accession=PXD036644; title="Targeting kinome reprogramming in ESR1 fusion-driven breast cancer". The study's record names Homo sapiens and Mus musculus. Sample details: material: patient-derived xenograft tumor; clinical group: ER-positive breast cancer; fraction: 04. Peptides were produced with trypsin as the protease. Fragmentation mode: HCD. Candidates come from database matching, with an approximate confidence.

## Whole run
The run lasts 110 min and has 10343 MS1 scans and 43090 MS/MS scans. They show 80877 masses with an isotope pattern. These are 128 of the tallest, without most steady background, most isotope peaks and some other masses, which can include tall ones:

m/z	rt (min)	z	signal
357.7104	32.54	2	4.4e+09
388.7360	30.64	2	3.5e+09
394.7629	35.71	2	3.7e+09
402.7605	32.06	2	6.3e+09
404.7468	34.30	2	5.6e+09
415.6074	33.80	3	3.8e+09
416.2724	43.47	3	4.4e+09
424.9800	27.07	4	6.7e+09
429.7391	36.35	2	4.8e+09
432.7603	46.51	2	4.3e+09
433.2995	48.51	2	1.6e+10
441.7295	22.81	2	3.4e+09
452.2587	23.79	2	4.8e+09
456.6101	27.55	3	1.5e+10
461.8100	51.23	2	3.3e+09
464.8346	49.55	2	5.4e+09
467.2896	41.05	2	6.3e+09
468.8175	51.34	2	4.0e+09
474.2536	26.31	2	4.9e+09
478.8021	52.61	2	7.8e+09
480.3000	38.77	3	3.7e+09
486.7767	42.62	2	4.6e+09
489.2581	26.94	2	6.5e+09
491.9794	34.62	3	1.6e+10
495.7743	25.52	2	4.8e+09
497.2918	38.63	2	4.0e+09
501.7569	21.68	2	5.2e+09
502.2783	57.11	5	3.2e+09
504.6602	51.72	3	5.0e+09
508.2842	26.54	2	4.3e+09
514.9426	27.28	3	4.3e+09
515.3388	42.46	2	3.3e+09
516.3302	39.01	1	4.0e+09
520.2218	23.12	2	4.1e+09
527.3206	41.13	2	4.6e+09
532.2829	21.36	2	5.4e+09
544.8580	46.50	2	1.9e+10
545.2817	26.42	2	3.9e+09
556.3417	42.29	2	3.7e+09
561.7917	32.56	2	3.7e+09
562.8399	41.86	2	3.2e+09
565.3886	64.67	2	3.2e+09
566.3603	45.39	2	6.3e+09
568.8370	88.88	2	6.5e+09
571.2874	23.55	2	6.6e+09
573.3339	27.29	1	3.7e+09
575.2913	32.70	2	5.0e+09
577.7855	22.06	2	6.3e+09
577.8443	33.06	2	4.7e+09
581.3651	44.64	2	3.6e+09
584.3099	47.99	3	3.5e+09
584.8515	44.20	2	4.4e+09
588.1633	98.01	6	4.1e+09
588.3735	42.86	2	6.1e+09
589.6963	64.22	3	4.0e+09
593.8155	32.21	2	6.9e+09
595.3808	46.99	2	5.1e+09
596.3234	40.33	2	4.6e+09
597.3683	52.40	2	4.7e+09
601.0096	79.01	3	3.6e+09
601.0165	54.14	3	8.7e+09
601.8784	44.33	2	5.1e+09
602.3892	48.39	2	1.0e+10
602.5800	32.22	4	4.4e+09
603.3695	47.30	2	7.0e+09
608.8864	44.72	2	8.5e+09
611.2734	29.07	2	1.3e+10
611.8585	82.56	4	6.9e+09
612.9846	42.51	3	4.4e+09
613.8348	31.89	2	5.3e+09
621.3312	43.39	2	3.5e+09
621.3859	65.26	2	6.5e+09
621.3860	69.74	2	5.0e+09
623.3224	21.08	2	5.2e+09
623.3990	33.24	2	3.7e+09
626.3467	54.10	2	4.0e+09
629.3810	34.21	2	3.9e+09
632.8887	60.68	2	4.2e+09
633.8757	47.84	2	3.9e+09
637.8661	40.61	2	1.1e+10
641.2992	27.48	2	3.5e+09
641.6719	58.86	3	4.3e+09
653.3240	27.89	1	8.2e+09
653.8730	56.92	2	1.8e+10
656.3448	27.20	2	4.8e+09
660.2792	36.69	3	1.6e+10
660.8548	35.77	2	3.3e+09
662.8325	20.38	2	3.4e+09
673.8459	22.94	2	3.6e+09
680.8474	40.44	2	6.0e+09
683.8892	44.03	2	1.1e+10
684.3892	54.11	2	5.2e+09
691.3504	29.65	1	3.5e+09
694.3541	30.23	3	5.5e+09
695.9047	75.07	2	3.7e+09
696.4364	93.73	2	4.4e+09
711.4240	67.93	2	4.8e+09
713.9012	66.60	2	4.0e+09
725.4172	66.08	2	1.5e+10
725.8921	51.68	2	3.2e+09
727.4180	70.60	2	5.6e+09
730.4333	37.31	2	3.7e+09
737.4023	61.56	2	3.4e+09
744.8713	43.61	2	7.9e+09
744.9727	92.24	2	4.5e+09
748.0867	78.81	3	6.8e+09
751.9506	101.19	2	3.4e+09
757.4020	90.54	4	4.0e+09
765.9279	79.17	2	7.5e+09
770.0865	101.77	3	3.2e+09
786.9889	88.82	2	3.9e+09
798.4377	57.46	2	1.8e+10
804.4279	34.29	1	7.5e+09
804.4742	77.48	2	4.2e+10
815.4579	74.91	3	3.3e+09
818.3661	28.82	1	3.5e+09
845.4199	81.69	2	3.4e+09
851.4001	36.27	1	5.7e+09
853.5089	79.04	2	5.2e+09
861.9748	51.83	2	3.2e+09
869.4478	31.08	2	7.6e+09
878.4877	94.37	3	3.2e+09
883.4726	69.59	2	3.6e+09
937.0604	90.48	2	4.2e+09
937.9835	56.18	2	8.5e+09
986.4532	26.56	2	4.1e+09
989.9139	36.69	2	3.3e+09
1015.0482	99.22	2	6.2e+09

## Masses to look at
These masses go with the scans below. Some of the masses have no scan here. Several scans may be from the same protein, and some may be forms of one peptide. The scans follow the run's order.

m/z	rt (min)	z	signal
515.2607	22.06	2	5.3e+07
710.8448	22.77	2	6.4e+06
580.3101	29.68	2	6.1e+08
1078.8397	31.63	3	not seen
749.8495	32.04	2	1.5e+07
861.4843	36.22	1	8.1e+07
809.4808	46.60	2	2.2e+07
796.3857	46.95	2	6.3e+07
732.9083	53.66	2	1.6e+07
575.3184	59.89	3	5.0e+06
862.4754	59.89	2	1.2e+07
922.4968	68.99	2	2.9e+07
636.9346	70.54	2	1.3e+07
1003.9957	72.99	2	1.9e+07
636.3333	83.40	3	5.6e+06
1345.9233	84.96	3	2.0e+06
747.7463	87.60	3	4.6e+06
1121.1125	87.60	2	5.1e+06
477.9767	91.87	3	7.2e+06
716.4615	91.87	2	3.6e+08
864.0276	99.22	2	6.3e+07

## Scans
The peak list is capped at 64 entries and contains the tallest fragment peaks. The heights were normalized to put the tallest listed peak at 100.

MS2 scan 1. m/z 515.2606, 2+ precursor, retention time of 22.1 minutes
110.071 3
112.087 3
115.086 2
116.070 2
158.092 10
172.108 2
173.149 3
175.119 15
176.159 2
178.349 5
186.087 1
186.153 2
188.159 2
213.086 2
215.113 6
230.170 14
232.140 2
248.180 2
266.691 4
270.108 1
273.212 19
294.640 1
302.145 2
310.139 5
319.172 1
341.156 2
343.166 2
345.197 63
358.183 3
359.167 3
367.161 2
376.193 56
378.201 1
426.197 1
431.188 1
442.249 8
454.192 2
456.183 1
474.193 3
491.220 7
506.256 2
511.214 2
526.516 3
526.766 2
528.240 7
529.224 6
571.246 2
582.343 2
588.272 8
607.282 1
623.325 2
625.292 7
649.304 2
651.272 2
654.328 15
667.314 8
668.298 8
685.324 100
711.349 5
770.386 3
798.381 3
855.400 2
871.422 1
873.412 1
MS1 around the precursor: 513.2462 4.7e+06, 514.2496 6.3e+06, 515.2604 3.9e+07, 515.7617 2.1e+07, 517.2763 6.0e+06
Fragment annotation: imm R-NH3 112.09, y1-NH3 158.09, y1 175.12, int PD 213.09, y2-NH3 215.11, tag ion 230.17, y2 232.14, int PDG 270.11, y6++ 294.64, y3-NH3 302.15, int PPD 310.14, y3 319.17, y7++ 343.17, b1 345.20, y4-H2O 358.18, y4-NH3 359.17, int PPDG 367.16, y4 376.19, b2 442.25, int PPDGS 454.19, y5-NH3 474.19, y5 491.22, p-H2O++ 506.26, int PPDGSG 511.21, y6-NH3 571.25, y6 588.27, b4 654.33, y7-H2O 667.31, y7-NH3 668.30, y7 685.32, b5 711.35, a6 770.39, b6 798.38, b7 855.40
Proposed peptide: [TMT6plex]-DPPDGSGR (0.99)

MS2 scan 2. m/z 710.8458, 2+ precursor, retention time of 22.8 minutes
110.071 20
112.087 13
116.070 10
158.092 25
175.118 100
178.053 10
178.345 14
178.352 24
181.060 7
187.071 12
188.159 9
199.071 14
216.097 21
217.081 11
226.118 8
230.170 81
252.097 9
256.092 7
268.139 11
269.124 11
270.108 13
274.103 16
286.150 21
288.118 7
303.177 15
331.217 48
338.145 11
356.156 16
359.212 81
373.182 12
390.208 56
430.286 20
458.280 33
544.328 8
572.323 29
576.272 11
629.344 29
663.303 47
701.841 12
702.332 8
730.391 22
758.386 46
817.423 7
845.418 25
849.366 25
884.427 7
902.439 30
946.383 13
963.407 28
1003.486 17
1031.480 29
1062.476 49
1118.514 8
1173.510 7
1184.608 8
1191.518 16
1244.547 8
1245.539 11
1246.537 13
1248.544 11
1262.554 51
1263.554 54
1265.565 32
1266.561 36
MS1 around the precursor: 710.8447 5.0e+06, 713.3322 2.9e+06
Fragment annotation: imm R-NH3 112.09, y1-NH3 158.09, y1 175.12, int GE 187.07, int ES-H2O 199.07, int SQ 216.10, int ES 217.08, tag ion 230.17, int GES-H2O 256.09, int GES 274.10, y2-NH3 286.15, y2 303.18, a1 331.22, b1 359.21, y3-NH3 373.18, y3 390.21, a2 430.29, b2 458.28, a3 544.33, b3 572.32, y5 576.27, b4 629.34, y6 663.30, p-H2O++ 701.84, p-NH3++ 702.33, a5 730.39, b5 758.39, a6 817.42, b6 845.42, y8 849.37, b7-H2O 884.43, b7 902.44, y9-NH3 946.38, y9 963.41, a8 1003.49, b8 1031.48, y10 1062.48, b9 1118.51
Proposed peptide: [TMT6plex]-EVNGESGESQR (0.99)

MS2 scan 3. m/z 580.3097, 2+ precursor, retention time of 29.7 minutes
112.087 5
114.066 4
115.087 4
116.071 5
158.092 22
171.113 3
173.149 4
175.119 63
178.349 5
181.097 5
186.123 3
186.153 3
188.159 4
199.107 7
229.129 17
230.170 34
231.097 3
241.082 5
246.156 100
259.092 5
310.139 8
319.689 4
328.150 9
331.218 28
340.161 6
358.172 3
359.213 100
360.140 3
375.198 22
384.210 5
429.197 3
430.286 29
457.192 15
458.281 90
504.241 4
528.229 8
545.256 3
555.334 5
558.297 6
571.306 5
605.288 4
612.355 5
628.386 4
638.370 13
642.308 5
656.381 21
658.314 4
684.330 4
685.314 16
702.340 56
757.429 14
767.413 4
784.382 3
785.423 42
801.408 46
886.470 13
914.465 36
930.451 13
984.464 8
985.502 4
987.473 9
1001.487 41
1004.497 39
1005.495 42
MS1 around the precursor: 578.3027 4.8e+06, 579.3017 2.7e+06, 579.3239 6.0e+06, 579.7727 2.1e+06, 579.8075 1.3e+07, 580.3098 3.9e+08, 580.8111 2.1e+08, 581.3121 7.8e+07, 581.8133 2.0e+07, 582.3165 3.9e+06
Fragment annotation: imm R-NH3 112.09, y1-NH3 158.09, int PT-CO 171.11, y1 175.12, int PT-H2O 181.10, int PT 199.11, y2-NH3 229.13, tag ion 230.17, int TE 231.10, int EE-H2O 241.08, y2 246.16, int EE 259.09, int PTE-H2O 310.14, int PTE 328.15, a1 331.22, y3-NH3 358.17, b1 359.21, int TEE 360.14, y3 375.20, a2 430.29, int PTEE 457.19, b2 458.28, y4 504.24, int PTEEA 528.23, b3 555.33, p-H2O++ 571.31, y5 605.29, a4 628.39, b4-H2O 638.37, b4 656.38, y6-H2O 684.33, y6-NH3 685.31, y6 702.34, a5 757.43, b5-H2O 767.41, y7-NH3 784.38, b5 785.42, y7 801.41, a6 886.47, b6 914.47, b7 985.50
Proposed peptide: [TMT6plex]-EVPTEEAR (0.99)

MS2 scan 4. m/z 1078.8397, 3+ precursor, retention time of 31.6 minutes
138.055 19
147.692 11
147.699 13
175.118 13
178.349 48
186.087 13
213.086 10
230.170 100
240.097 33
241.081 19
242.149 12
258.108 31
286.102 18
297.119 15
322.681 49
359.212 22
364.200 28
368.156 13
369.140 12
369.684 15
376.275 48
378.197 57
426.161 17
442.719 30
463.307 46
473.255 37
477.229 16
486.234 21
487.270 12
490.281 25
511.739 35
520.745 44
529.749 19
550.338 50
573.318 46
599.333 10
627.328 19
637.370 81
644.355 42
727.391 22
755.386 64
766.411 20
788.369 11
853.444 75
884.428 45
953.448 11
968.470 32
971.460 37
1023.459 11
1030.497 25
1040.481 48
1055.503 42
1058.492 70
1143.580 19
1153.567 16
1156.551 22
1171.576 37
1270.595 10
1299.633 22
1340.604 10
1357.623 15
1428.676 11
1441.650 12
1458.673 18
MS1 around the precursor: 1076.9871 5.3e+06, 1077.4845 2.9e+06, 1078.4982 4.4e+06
Fragment annotation: tag ion 230.17, b1 359.21, y1 376.28, y2 463.31, b2 473.26, y3 550.34, b4-CH4SO 627.33, y4 637.37, b5-CH4SO 755.39, y5 766.41, y6 853.44, b6-CH4SO 884.43, y7 968.47, b7-CH4SO 971.46, y8 1055.50, b8-CH4SO 1058.49, y9 1156.55, b9-CH4SO 1171.58, y10 1270.60, b10-CH4SO 1299.63, y11-NH3 1340.60, y11 1357.62, b11-CH4SO 1428.68, y12-NH3 1441.65, y12 1458.67
Proposed peptide: [TMT6plex]-ENM[Oxidation]AQESSIQEQGVTSNTSDSESSSK[TMT6plex] (0.99)

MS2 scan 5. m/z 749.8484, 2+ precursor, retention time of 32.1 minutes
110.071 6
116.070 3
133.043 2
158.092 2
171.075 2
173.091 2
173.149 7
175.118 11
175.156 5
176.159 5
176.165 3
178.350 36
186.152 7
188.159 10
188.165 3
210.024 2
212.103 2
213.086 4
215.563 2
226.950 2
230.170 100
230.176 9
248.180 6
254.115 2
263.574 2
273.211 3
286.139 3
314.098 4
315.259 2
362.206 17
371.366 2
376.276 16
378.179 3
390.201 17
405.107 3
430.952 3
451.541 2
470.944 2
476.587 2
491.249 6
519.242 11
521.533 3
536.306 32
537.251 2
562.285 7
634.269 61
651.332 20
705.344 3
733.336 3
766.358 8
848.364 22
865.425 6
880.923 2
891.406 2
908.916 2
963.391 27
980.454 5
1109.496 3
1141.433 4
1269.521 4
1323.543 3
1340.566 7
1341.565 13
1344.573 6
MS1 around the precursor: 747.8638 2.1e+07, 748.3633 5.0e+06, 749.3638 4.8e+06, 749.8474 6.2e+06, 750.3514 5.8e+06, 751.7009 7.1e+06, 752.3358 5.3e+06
Fragment annotation: imm C(cam) 133.04, tag ion 230.17, a1 362.21, y1 376.28, b1 390.20, a2 491.25, b2 519.24, y2 536.31, b3 634.27, y3 651.33, a4 705.34, b4 733.34, y4 766.36, b5 848.36, y5 865.43, b6 963.39, y6 980.45, y7 1109.50
Proposed peptide: [TMT6plex]-C[Carbamidomethyl]EDVDDC[Carbamidomethyl]K[TMT6plex] (0.99)

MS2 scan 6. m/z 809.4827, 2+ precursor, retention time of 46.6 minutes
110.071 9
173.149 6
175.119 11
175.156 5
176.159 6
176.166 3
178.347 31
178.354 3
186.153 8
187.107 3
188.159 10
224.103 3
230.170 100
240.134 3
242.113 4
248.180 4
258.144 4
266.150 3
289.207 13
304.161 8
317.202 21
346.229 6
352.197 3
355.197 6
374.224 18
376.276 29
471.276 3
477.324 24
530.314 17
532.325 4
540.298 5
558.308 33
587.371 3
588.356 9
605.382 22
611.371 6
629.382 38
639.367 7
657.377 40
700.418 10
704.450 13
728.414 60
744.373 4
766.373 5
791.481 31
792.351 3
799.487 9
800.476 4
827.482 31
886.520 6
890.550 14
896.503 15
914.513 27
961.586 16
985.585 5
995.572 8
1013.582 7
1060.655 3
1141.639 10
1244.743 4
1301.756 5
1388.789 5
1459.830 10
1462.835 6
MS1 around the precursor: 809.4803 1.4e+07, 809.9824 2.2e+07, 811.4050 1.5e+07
Fragment annotation: int SV 187.11, int GPS-H2O 224.10, tag ion 230.17, int SVA-H2O 240.13, int GPS 242.11, int SVA 258.14, a1 289.21, b1 317.20, a2 346.23, int PSVA 355.20, b2 374.22, y1 376.28, b3 471.28, y2 477.32, a4 530.31, b4-H2O 540.30, b4 558.31, y3-H2O 587.37, y3-NH3 588.36, y3 605.38, a5 629.38, b5-H2O 639.37, b5 657.38, a6 700.42, y4 704.45, b6 728.41, y5 791.48, a7 799.49, p-H2O++ 800.48, b7 827.48, a8 886.52, y6 890.55, b8-H2O 896.50, b8 914.51, y7 961.59, a9 985.59, b9-H2O 995.57, b9 1013.58, y8 1060.66, b10 1141.64, y10 1244.74, y11 1301.76
Proposed peptide: [TMT6plex]-SGPSVAVSVQTK[TMT6plex] (0.99)

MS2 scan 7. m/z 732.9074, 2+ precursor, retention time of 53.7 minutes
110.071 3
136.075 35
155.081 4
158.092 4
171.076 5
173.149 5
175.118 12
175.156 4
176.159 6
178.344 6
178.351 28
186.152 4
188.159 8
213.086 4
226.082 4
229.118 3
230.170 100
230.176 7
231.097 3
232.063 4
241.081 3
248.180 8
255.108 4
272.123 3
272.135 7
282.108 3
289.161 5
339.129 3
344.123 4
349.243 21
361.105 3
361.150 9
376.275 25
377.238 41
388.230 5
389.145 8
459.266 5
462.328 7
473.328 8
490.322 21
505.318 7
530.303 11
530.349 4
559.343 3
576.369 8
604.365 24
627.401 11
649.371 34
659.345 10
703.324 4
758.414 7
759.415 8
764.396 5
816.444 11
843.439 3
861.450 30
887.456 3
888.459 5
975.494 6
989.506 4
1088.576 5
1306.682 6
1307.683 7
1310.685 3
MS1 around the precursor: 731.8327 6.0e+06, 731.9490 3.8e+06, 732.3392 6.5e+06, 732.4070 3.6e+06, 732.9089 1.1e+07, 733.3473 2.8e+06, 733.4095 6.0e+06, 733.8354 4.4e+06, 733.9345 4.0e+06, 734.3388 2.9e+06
Fragment annotation: tag ion 230.17, a1 349.24, y1 376.28, b1 377.24, a2 462.33, b2 490.32, y2 505.32, a3 576.37, b3 604.37, y4 649.37, y5 764.40, b5 816.44, y6-H2O 843.44, y6 861.45, y7 975.49, y8 1088.58
Proposed peptide: [TMT6plex]-FLNPDGSEK[TMT6plex] (0.99)

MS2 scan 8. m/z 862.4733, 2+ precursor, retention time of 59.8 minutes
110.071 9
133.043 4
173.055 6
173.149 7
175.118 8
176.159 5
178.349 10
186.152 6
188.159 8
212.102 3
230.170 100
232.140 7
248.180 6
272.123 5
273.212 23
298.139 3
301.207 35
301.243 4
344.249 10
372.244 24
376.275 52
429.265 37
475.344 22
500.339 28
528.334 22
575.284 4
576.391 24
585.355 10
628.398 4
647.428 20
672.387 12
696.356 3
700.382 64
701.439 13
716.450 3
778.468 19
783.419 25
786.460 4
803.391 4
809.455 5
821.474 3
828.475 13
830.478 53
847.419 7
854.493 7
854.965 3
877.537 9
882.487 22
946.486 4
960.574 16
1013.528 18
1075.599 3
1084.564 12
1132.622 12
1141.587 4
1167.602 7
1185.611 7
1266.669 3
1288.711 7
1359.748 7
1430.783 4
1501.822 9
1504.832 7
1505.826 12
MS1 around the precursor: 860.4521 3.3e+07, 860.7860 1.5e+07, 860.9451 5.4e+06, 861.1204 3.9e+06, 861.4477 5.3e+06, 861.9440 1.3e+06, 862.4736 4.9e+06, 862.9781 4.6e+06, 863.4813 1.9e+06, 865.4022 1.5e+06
Fragment annotation: int GD 173.06, tag ion 230.17, int VGD 272.12, a1 273.21, b1 301.21, a2 344.25, b2 372.24, y1 376.28, b3 429.27, y2 475.34, a4 500.34, b4 528.33, y3 576.39, b5 585.36, y4 647.43, a6 672.39, b6 700.38, y5 778.47, b7-CH4SO 783.42, p-CH4SO++ 830.48, b7 847.42, y6 877.54, b8-CH4SO 882.49, b8 946.49, y7-CH4SO 960.57, b9-CH4SO 1013.53, y8-CH4SO 1075.60, b10-CH4SO 1084.56, y9-CH4SO 1132.62, b11-CH4SO 1185.61, y11-CH4SO 1288.71, y12-CH4SO 1359.75
Proposed peptide: [TMT6plex]-AAGVGDM[Oxidation]VMATVK[TMT6plex] (0.99)

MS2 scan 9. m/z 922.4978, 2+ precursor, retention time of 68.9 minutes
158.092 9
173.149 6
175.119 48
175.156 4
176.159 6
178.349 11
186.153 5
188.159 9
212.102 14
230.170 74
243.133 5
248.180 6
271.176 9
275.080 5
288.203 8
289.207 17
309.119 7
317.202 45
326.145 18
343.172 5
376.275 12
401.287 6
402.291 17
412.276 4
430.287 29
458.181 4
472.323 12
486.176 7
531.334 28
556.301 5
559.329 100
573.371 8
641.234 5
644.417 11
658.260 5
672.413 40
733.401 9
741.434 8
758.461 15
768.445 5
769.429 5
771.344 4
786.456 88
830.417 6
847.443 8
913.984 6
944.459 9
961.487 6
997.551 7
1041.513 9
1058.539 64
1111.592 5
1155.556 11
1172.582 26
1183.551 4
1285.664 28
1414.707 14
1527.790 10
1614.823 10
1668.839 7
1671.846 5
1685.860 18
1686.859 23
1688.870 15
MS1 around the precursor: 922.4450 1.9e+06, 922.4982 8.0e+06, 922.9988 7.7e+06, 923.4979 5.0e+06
Fragment annotation: y1-NH3 158.09, y1 175.12, int NP 212.10, tag ion 230.17, int LE 243.13, y2-NH3 271.18, int NC[Carbamidomethyl] 275.08, y2 288.20, a1 289.21, b1 317.20, int NPN 326.15, y3 401.29, a2 402.29, b2-H2O 412.28, b2 430.29, y4 472.32, int PNNC[Carbamidomethyl] 486.18, a3 531.33, b3 559.33, y5 573.37, a4 644.42, int PNNC[Carbamidomethyl]TA 658.26, b4 672.41, y6 733.40, a5 758.46, b5-H2O 768.45, b5-NH3 769.43, b5 786.46, y7-NH3 830.42, y7 847.44, p-NH3++ 913.98, y8-NH3 944.46, y8 961.49, b7 997.55, y9-NH3 1041.51, y9 1058.54, b8 1111.59, y10-NH3 1155.56, y10 1172.58, y11 1285.66, y12 1414.71, y13 1527.79
Proposed peptide: [TMT6plex]-SLELNPNNC[Carbamidomethyl]TALLR (0.99)

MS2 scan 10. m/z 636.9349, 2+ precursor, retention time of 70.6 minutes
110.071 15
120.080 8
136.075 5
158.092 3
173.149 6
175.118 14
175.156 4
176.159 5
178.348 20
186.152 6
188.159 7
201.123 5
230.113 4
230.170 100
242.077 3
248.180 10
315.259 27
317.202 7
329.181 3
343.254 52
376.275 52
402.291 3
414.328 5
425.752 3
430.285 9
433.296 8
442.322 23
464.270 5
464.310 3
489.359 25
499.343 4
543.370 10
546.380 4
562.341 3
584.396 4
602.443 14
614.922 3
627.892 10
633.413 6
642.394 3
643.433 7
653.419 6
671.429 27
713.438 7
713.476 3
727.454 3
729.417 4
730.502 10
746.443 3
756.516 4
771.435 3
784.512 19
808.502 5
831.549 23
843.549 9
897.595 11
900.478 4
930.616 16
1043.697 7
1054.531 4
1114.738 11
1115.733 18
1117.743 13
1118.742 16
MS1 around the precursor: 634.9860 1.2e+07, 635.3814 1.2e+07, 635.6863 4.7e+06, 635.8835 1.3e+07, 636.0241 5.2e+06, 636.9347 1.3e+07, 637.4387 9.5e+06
Fragment annotation: int VT 201.12, int TQ 230.11, tag ion 230.17, a1 315.26, int VTQ 329.18, b1 343.25, y1 376.28, a2 414.33, b2 442.32, y2 489.36, b3 543.37, y3 602.44, a4 643.43, b4-H2O 653.42, b4 671.43, y4-NH3 713.48, y4 730.50, a5 756.52, b5 784.51, y5 831.55, b6 897.60, y6 930.62
Proposed peptide: [TMT6plex]-LVTQIIK[TMT6plex] (0.70) / [TMT6plex]-LVTQLLK[TMT6plex] (0.25)
The I/L forms fit the peaks equally well.

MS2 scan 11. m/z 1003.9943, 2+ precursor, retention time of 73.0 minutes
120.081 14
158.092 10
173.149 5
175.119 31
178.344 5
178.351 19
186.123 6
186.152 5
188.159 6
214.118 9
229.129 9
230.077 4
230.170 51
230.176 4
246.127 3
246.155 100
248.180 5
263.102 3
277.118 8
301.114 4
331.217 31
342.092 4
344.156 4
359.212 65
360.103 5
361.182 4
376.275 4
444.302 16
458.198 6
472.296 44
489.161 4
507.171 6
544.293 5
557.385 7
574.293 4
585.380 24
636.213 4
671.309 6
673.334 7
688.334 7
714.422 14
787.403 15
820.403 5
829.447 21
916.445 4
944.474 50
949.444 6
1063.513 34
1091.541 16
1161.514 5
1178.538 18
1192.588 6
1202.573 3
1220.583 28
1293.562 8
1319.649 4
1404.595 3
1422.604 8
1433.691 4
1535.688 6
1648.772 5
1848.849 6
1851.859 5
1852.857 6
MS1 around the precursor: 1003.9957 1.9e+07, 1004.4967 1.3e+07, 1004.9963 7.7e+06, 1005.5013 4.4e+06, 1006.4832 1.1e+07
Fragment annotation: imm F 120.08, y1-NH3 158.09, y1 175.12, int VN-CO 186.12, int VN 214.12, y2-NH3 229.13, int ND 230.08, tag ion 230.17, y2 246.16, int DF 263.10, int FE 277.12, int NDA 301.11, a1 331.22, int EDD-H2O 342.09, y3-NH3 344.16, b1 359.21, int EDD 360.10, y3 361.18, a2 444.30, y4-NH3 458.20, b2 472.30, int EDDF 507.17, a3 557.39, y5 574.29, b3 585.38, y6-NH3 671.31, y6 688.33, b4 714.42, y7 787.40, b5 829.45, y8 916.45, b6 944.47, y9 1063.51, b7 1091.54, y10-NH3 1161.51, y10 1178.54, a8 1192.59, b8-H2O 1202.57, b8 1220.58, y11 1293.56, b9 1319.65, y12-H2O 1404.60, y12 1422.60, b10 1433.69, y13 1535.69, y14 1648.77
Proposed peptide: [TMT6plex]-ELIEDDFEVNVNDAR (0.99)

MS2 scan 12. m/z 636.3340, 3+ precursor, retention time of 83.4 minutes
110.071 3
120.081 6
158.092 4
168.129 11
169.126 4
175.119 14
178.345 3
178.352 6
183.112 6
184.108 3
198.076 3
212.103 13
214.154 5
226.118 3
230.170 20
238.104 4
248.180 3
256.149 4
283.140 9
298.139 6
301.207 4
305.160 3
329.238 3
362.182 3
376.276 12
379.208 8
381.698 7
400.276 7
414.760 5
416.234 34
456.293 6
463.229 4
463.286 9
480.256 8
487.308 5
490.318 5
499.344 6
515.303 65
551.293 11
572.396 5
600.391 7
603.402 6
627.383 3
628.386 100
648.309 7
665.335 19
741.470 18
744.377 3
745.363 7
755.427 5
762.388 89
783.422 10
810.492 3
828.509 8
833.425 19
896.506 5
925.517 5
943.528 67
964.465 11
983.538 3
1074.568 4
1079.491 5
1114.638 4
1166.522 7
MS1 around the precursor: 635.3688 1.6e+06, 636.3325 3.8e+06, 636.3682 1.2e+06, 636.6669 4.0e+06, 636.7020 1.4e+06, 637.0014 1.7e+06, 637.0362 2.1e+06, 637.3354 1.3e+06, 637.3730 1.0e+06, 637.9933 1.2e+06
Fragment annotation: imm F 120.08, y1-NH3 158.09, y1 175.12, int PN-CO 184.11, int PN 212.10, tag ion 230.17, int APN 283.14, b1 301.21, y2-NH3 305.16, y3-NH3 362.18, y3 379.21, y7++ 381.70, b2 416.23, y4-NH3 463.23, y4 480.26, a3 487.31, b3 515.30, y5 551.29, a4 600.39, b4 628.39, y6-NH3 648.31, y6 665.34, b5 741.47, y7-H2O 744.38, y7-NH3 745.36, y7 762.39, b6-H2O 810.49, b6 828.51, y8 833.43, b7-H2O 925.52, b7 943.53, y9 964.47, b8 1074.57, y10 1079.49, y11 1166.52
Proposed peptide: [TMT6plex]-ADVILSDMAPNATGFR (0.99)
Likely co-fragmented peptide: [TMT6plex]-VSYGFLSPPQLNK[TMT6plex] (3+), giving y1 376.28, y2 490.32, y3 603.40, b5 783.42, b6 896.51, b7 983.54

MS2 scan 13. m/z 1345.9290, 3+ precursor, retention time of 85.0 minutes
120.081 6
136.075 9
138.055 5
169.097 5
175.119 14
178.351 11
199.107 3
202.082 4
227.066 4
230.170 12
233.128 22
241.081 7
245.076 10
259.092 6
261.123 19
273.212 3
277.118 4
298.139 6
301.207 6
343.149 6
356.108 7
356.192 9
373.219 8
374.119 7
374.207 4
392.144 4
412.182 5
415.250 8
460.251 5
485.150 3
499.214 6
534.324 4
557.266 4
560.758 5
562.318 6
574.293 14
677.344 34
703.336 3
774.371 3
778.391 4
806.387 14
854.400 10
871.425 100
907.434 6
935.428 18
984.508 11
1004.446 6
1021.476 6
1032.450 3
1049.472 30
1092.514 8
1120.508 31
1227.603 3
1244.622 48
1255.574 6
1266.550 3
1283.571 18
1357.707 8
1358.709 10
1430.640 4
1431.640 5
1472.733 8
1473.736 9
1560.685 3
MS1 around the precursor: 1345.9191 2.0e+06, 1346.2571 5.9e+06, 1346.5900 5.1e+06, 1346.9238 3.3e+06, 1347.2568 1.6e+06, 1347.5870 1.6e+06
Fragment annotation: imm F 120.08, imm Y 136.08, int PA 169.10, y1 175.12, int PT 199.11, int SN 202.08, int DE-H2O 227.07, tag ion 230.17, int PY-CO 233.13, int EE-H2O 241.08, int DE 245.08, int EE 259.09, int PY 261.12, a1 273.21, int FE 277.12, int PAE 298.14, b1 301.21, int DEE-H2O 356.11, y3-NH3 356.19, y3 373.22, int DEE 374.12, int LPY 374.21, int FDE 392.14, int PAEN 412.18, b2 415.25, y4 460.25, int PAENS 499.21, a3 534.32, y5-NH3 557.27, b3 562.32, y5 574.29, b4 677.34, y6 703.34, y7 774.37, a5 778.39, b5 806.39, y8-NH3 854.40, y8 871.43, a6 907.43, b6 935.43, y9 984.51, a7 1021.48, b7-NH3 1032.45, b7 1049.47, a8 1092.51, b8 1120.51, y11-NH3 1227.60, y11 1244.62, a9 1255.57, b9-NH3 1266.55, b9 1283.57, y12 1357.71, y12 13C 1358.71, b10 1430.64, b10 13C 1431.64, y13 1472.73, y13 13C 1473.74
Proposed peptide: [TMT6plex]-ANFDEENAYFEDEEEDSSNVDLPYIPAENSPTR (0.99)

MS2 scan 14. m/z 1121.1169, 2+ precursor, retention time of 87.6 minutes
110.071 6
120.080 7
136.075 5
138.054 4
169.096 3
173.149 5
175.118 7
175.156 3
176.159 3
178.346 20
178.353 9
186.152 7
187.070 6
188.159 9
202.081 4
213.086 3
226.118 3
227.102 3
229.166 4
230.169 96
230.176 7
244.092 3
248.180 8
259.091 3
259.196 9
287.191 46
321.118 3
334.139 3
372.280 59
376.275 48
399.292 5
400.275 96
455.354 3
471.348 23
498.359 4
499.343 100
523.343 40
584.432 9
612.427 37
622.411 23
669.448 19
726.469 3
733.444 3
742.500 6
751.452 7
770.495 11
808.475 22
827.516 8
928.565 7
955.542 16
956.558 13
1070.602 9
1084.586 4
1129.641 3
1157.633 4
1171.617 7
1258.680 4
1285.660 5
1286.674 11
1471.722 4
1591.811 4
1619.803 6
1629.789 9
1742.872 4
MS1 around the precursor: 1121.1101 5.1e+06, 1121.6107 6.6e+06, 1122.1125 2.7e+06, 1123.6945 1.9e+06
Fragment annotation: imm F 120.08, int GE 187.07, int NS 202.08, tag ion 230.17, int EN 244.09, a1 259.20, b1 287.19, int EFG 334.14, a2 372.28, y1 376.28, b2 400.28, a3 471.35, b3 499.34, y2 523.34, a4 584.43, b4 612.43, y3 622.41, b5 669.45, y4-H2O 733.44, a6 742.50, y4 751.45, b6 770.50, y5 808.48, b7 827.52, a8 928.57, y6 955.54, b8 956.56, b9 1070.60, y7 1084.59, a10 1129.64, b10 1157.63, y8 1171.62, a11 1258.68, y9 1285.66, b11 1286.67, y11 1471.72, a14 1591.81, b14 1619.80, y13 1629.79, y14 1742.87
Proposed peptide: [TMT6plex]-GIVIGTGENSEFGEVFK[TMT6plex] (0.90)

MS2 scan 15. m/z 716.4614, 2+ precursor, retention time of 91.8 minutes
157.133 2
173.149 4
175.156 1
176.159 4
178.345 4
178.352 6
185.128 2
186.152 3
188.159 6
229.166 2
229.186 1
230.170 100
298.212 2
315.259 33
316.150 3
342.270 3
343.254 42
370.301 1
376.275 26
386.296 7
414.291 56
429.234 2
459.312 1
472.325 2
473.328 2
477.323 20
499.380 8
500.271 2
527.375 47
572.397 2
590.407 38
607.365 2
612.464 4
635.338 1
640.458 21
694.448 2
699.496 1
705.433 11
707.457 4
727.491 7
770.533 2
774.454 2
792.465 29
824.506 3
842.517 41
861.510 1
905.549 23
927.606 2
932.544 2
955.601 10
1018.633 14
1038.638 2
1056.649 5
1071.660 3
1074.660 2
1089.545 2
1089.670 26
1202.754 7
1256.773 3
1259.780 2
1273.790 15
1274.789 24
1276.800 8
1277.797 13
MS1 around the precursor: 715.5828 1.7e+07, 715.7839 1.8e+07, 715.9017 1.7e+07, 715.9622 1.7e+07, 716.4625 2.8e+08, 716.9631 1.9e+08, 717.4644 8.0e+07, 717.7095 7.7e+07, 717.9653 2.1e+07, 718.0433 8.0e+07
Fragment annotation: int AL-CO 157.13, int AL 185.13, tag ion 230.17, int ALL 298.21, a1 315.26, int LSD 316.15, b1 343.25, y1 376.28, a2 386.30, b2 414.29, int LLSD 429.23, y2-H2O 459.31, y2 477.32, a3 499.38, b3 527.38, y3-H2O 572.40, y3 590.41, a4 612.46, b4 640.46, a5 699.50, y4 705.43, p-H2O++ 707.46, b5 727.49, y5-H2O 774.45, y5 792.47, b6-H2O 824.51, b6 842.52, y6 905.55, a7 927.61, b7 955.60, y7 1018.63, b8-H2O 1038.64, b8 1056.65, y8-H2O 1071.66, y8 1089.67
Proposed peptide: [TMT6plex]-IALLSDLTK[TMT6plex] (0.99)

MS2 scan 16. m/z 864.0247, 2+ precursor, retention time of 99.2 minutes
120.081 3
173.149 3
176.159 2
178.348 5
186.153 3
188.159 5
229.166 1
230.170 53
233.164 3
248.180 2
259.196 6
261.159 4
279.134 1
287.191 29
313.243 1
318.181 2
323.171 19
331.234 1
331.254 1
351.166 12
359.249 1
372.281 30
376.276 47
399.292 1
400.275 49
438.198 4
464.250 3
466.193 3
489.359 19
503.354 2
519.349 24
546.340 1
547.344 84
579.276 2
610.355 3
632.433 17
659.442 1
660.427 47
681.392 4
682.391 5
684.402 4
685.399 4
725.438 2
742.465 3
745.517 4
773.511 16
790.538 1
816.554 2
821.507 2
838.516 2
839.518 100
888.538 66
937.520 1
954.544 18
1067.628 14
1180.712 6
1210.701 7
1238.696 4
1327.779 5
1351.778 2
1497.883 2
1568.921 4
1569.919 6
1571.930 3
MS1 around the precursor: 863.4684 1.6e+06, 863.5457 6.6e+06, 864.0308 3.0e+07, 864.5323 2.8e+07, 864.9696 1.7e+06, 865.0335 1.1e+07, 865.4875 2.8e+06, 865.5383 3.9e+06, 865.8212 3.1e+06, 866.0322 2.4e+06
Fragment annotation: imm F 120.08, tag ion 230.17, int LF-CO 233.16, a1 259.20, int LF 261.16, b1 287.19, int PN[Ammonia-loss]GV 351.17, y1-NH3 359.25, a2 372.28, y1 376.28, b2 400.28, int PN[Ammonia-loss]GVI 464.25, y2 489.36, a3 519.35, b3 547.34, a4 632.43, b4 660.43, y5-NH3 725.44, y5 742.47, a5 745.52, b5 773.51, y6 839.52, b6 888.54, y7-NH3 937.52, y7 954.54, y8 1067.63, y9 1180.71, a10 1210.70, b10 1238.70, y10 1327.78, b11 1351.78
Proposed peptide: [TMT6plex]-GLFIIDPN[Ammonia-loss]GVIK[TMT6plex] (0.70)

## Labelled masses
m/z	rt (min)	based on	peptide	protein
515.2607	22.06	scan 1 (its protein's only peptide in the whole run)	[TMT6plex]-DPPDGSGR	CDKN2AIPNL (rests on one peptide)
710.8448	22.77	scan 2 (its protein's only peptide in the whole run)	[TMT6plex]-EVNGESGESQR	Aven (rests on one peptide)
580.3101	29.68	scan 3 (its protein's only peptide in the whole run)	[TMT6plex]-EVPTEEAR	RAB25 (rests on one peptide)
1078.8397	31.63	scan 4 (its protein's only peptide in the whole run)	[TMT6plex]-ENM[Oxidation]AQESSIQEQGVTSNTSDSESSSK[TMT6plex]	DLG3 (or a close relative) (rests on one peptide)
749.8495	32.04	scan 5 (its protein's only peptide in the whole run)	[TMT6plex]-C[Carbamidomethyl]EDVDDC[Carbamidomethyl]K[TMT6plex]	Thbd (rests on one peptide)
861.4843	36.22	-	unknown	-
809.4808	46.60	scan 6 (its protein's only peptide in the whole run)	[TMT6plex]-SGPSVAVSVQTK[TMT6plex]	Wbp11 (rests on one peptide)
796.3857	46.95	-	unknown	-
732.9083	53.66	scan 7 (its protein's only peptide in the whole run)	[TMT6plex]-FLNPDGSEK[TMT6plex]	PTGIS (rests on one peptide)
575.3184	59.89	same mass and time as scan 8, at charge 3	[TMT6plex]-AAGVGDM[Oxidation]VMATVK[TMT6plex]	RPL23
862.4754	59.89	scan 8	[TMT6plex]-AAGVGDM[Oxidation]VMATVK[TMT6plex]	RPL23
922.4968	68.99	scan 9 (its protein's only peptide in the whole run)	[TMT6plex]-SLELNPNNC[Carbamidomethyl]TALLR	Sugt1 (rests on one peptide)
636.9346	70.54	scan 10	[TMT6plex]-LVTQIIK[TMT6plex] (I or L uncertain)	VPS13A (or a close relative)
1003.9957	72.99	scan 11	[TMT6plex]-ELIEDDFEVNVNDAR	ESF1
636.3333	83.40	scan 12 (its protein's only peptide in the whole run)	[TMT6plex]-ADVILSDMAPNATGFR	MRM2 (rests on one peptide)
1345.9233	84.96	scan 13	[TMT6plex]-ANFDEENAYFEDEEEDSSNVDLPYIPAENSPTR	DDX42
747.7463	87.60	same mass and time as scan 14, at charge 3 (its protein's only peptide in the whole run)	[TMT6plex]-GIVIGTGENSEFGEVFK[TMT6plex]	Atp2c1 (rests on one peptide)
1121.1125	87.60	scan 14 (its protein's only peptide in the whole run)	[TMT6plex]-GIVIGTGENSEFGEVFK[TMT6plex]	Atp2c1 (rests on one peptide)
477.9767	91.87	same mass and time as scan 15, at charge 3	[TMT6plex]-IALLSDLTK[TMT6plex]	PRDX3
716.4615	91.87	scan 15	[TMT6plex]-IALLSDLTK[TMT6plex]	PRDX3
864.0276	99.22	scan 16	[TMT6plex]-GLFIIDPN[Ammonia-loss]GVIK[TMT6plex] (uncertain)	PRDX3, if the peptide is right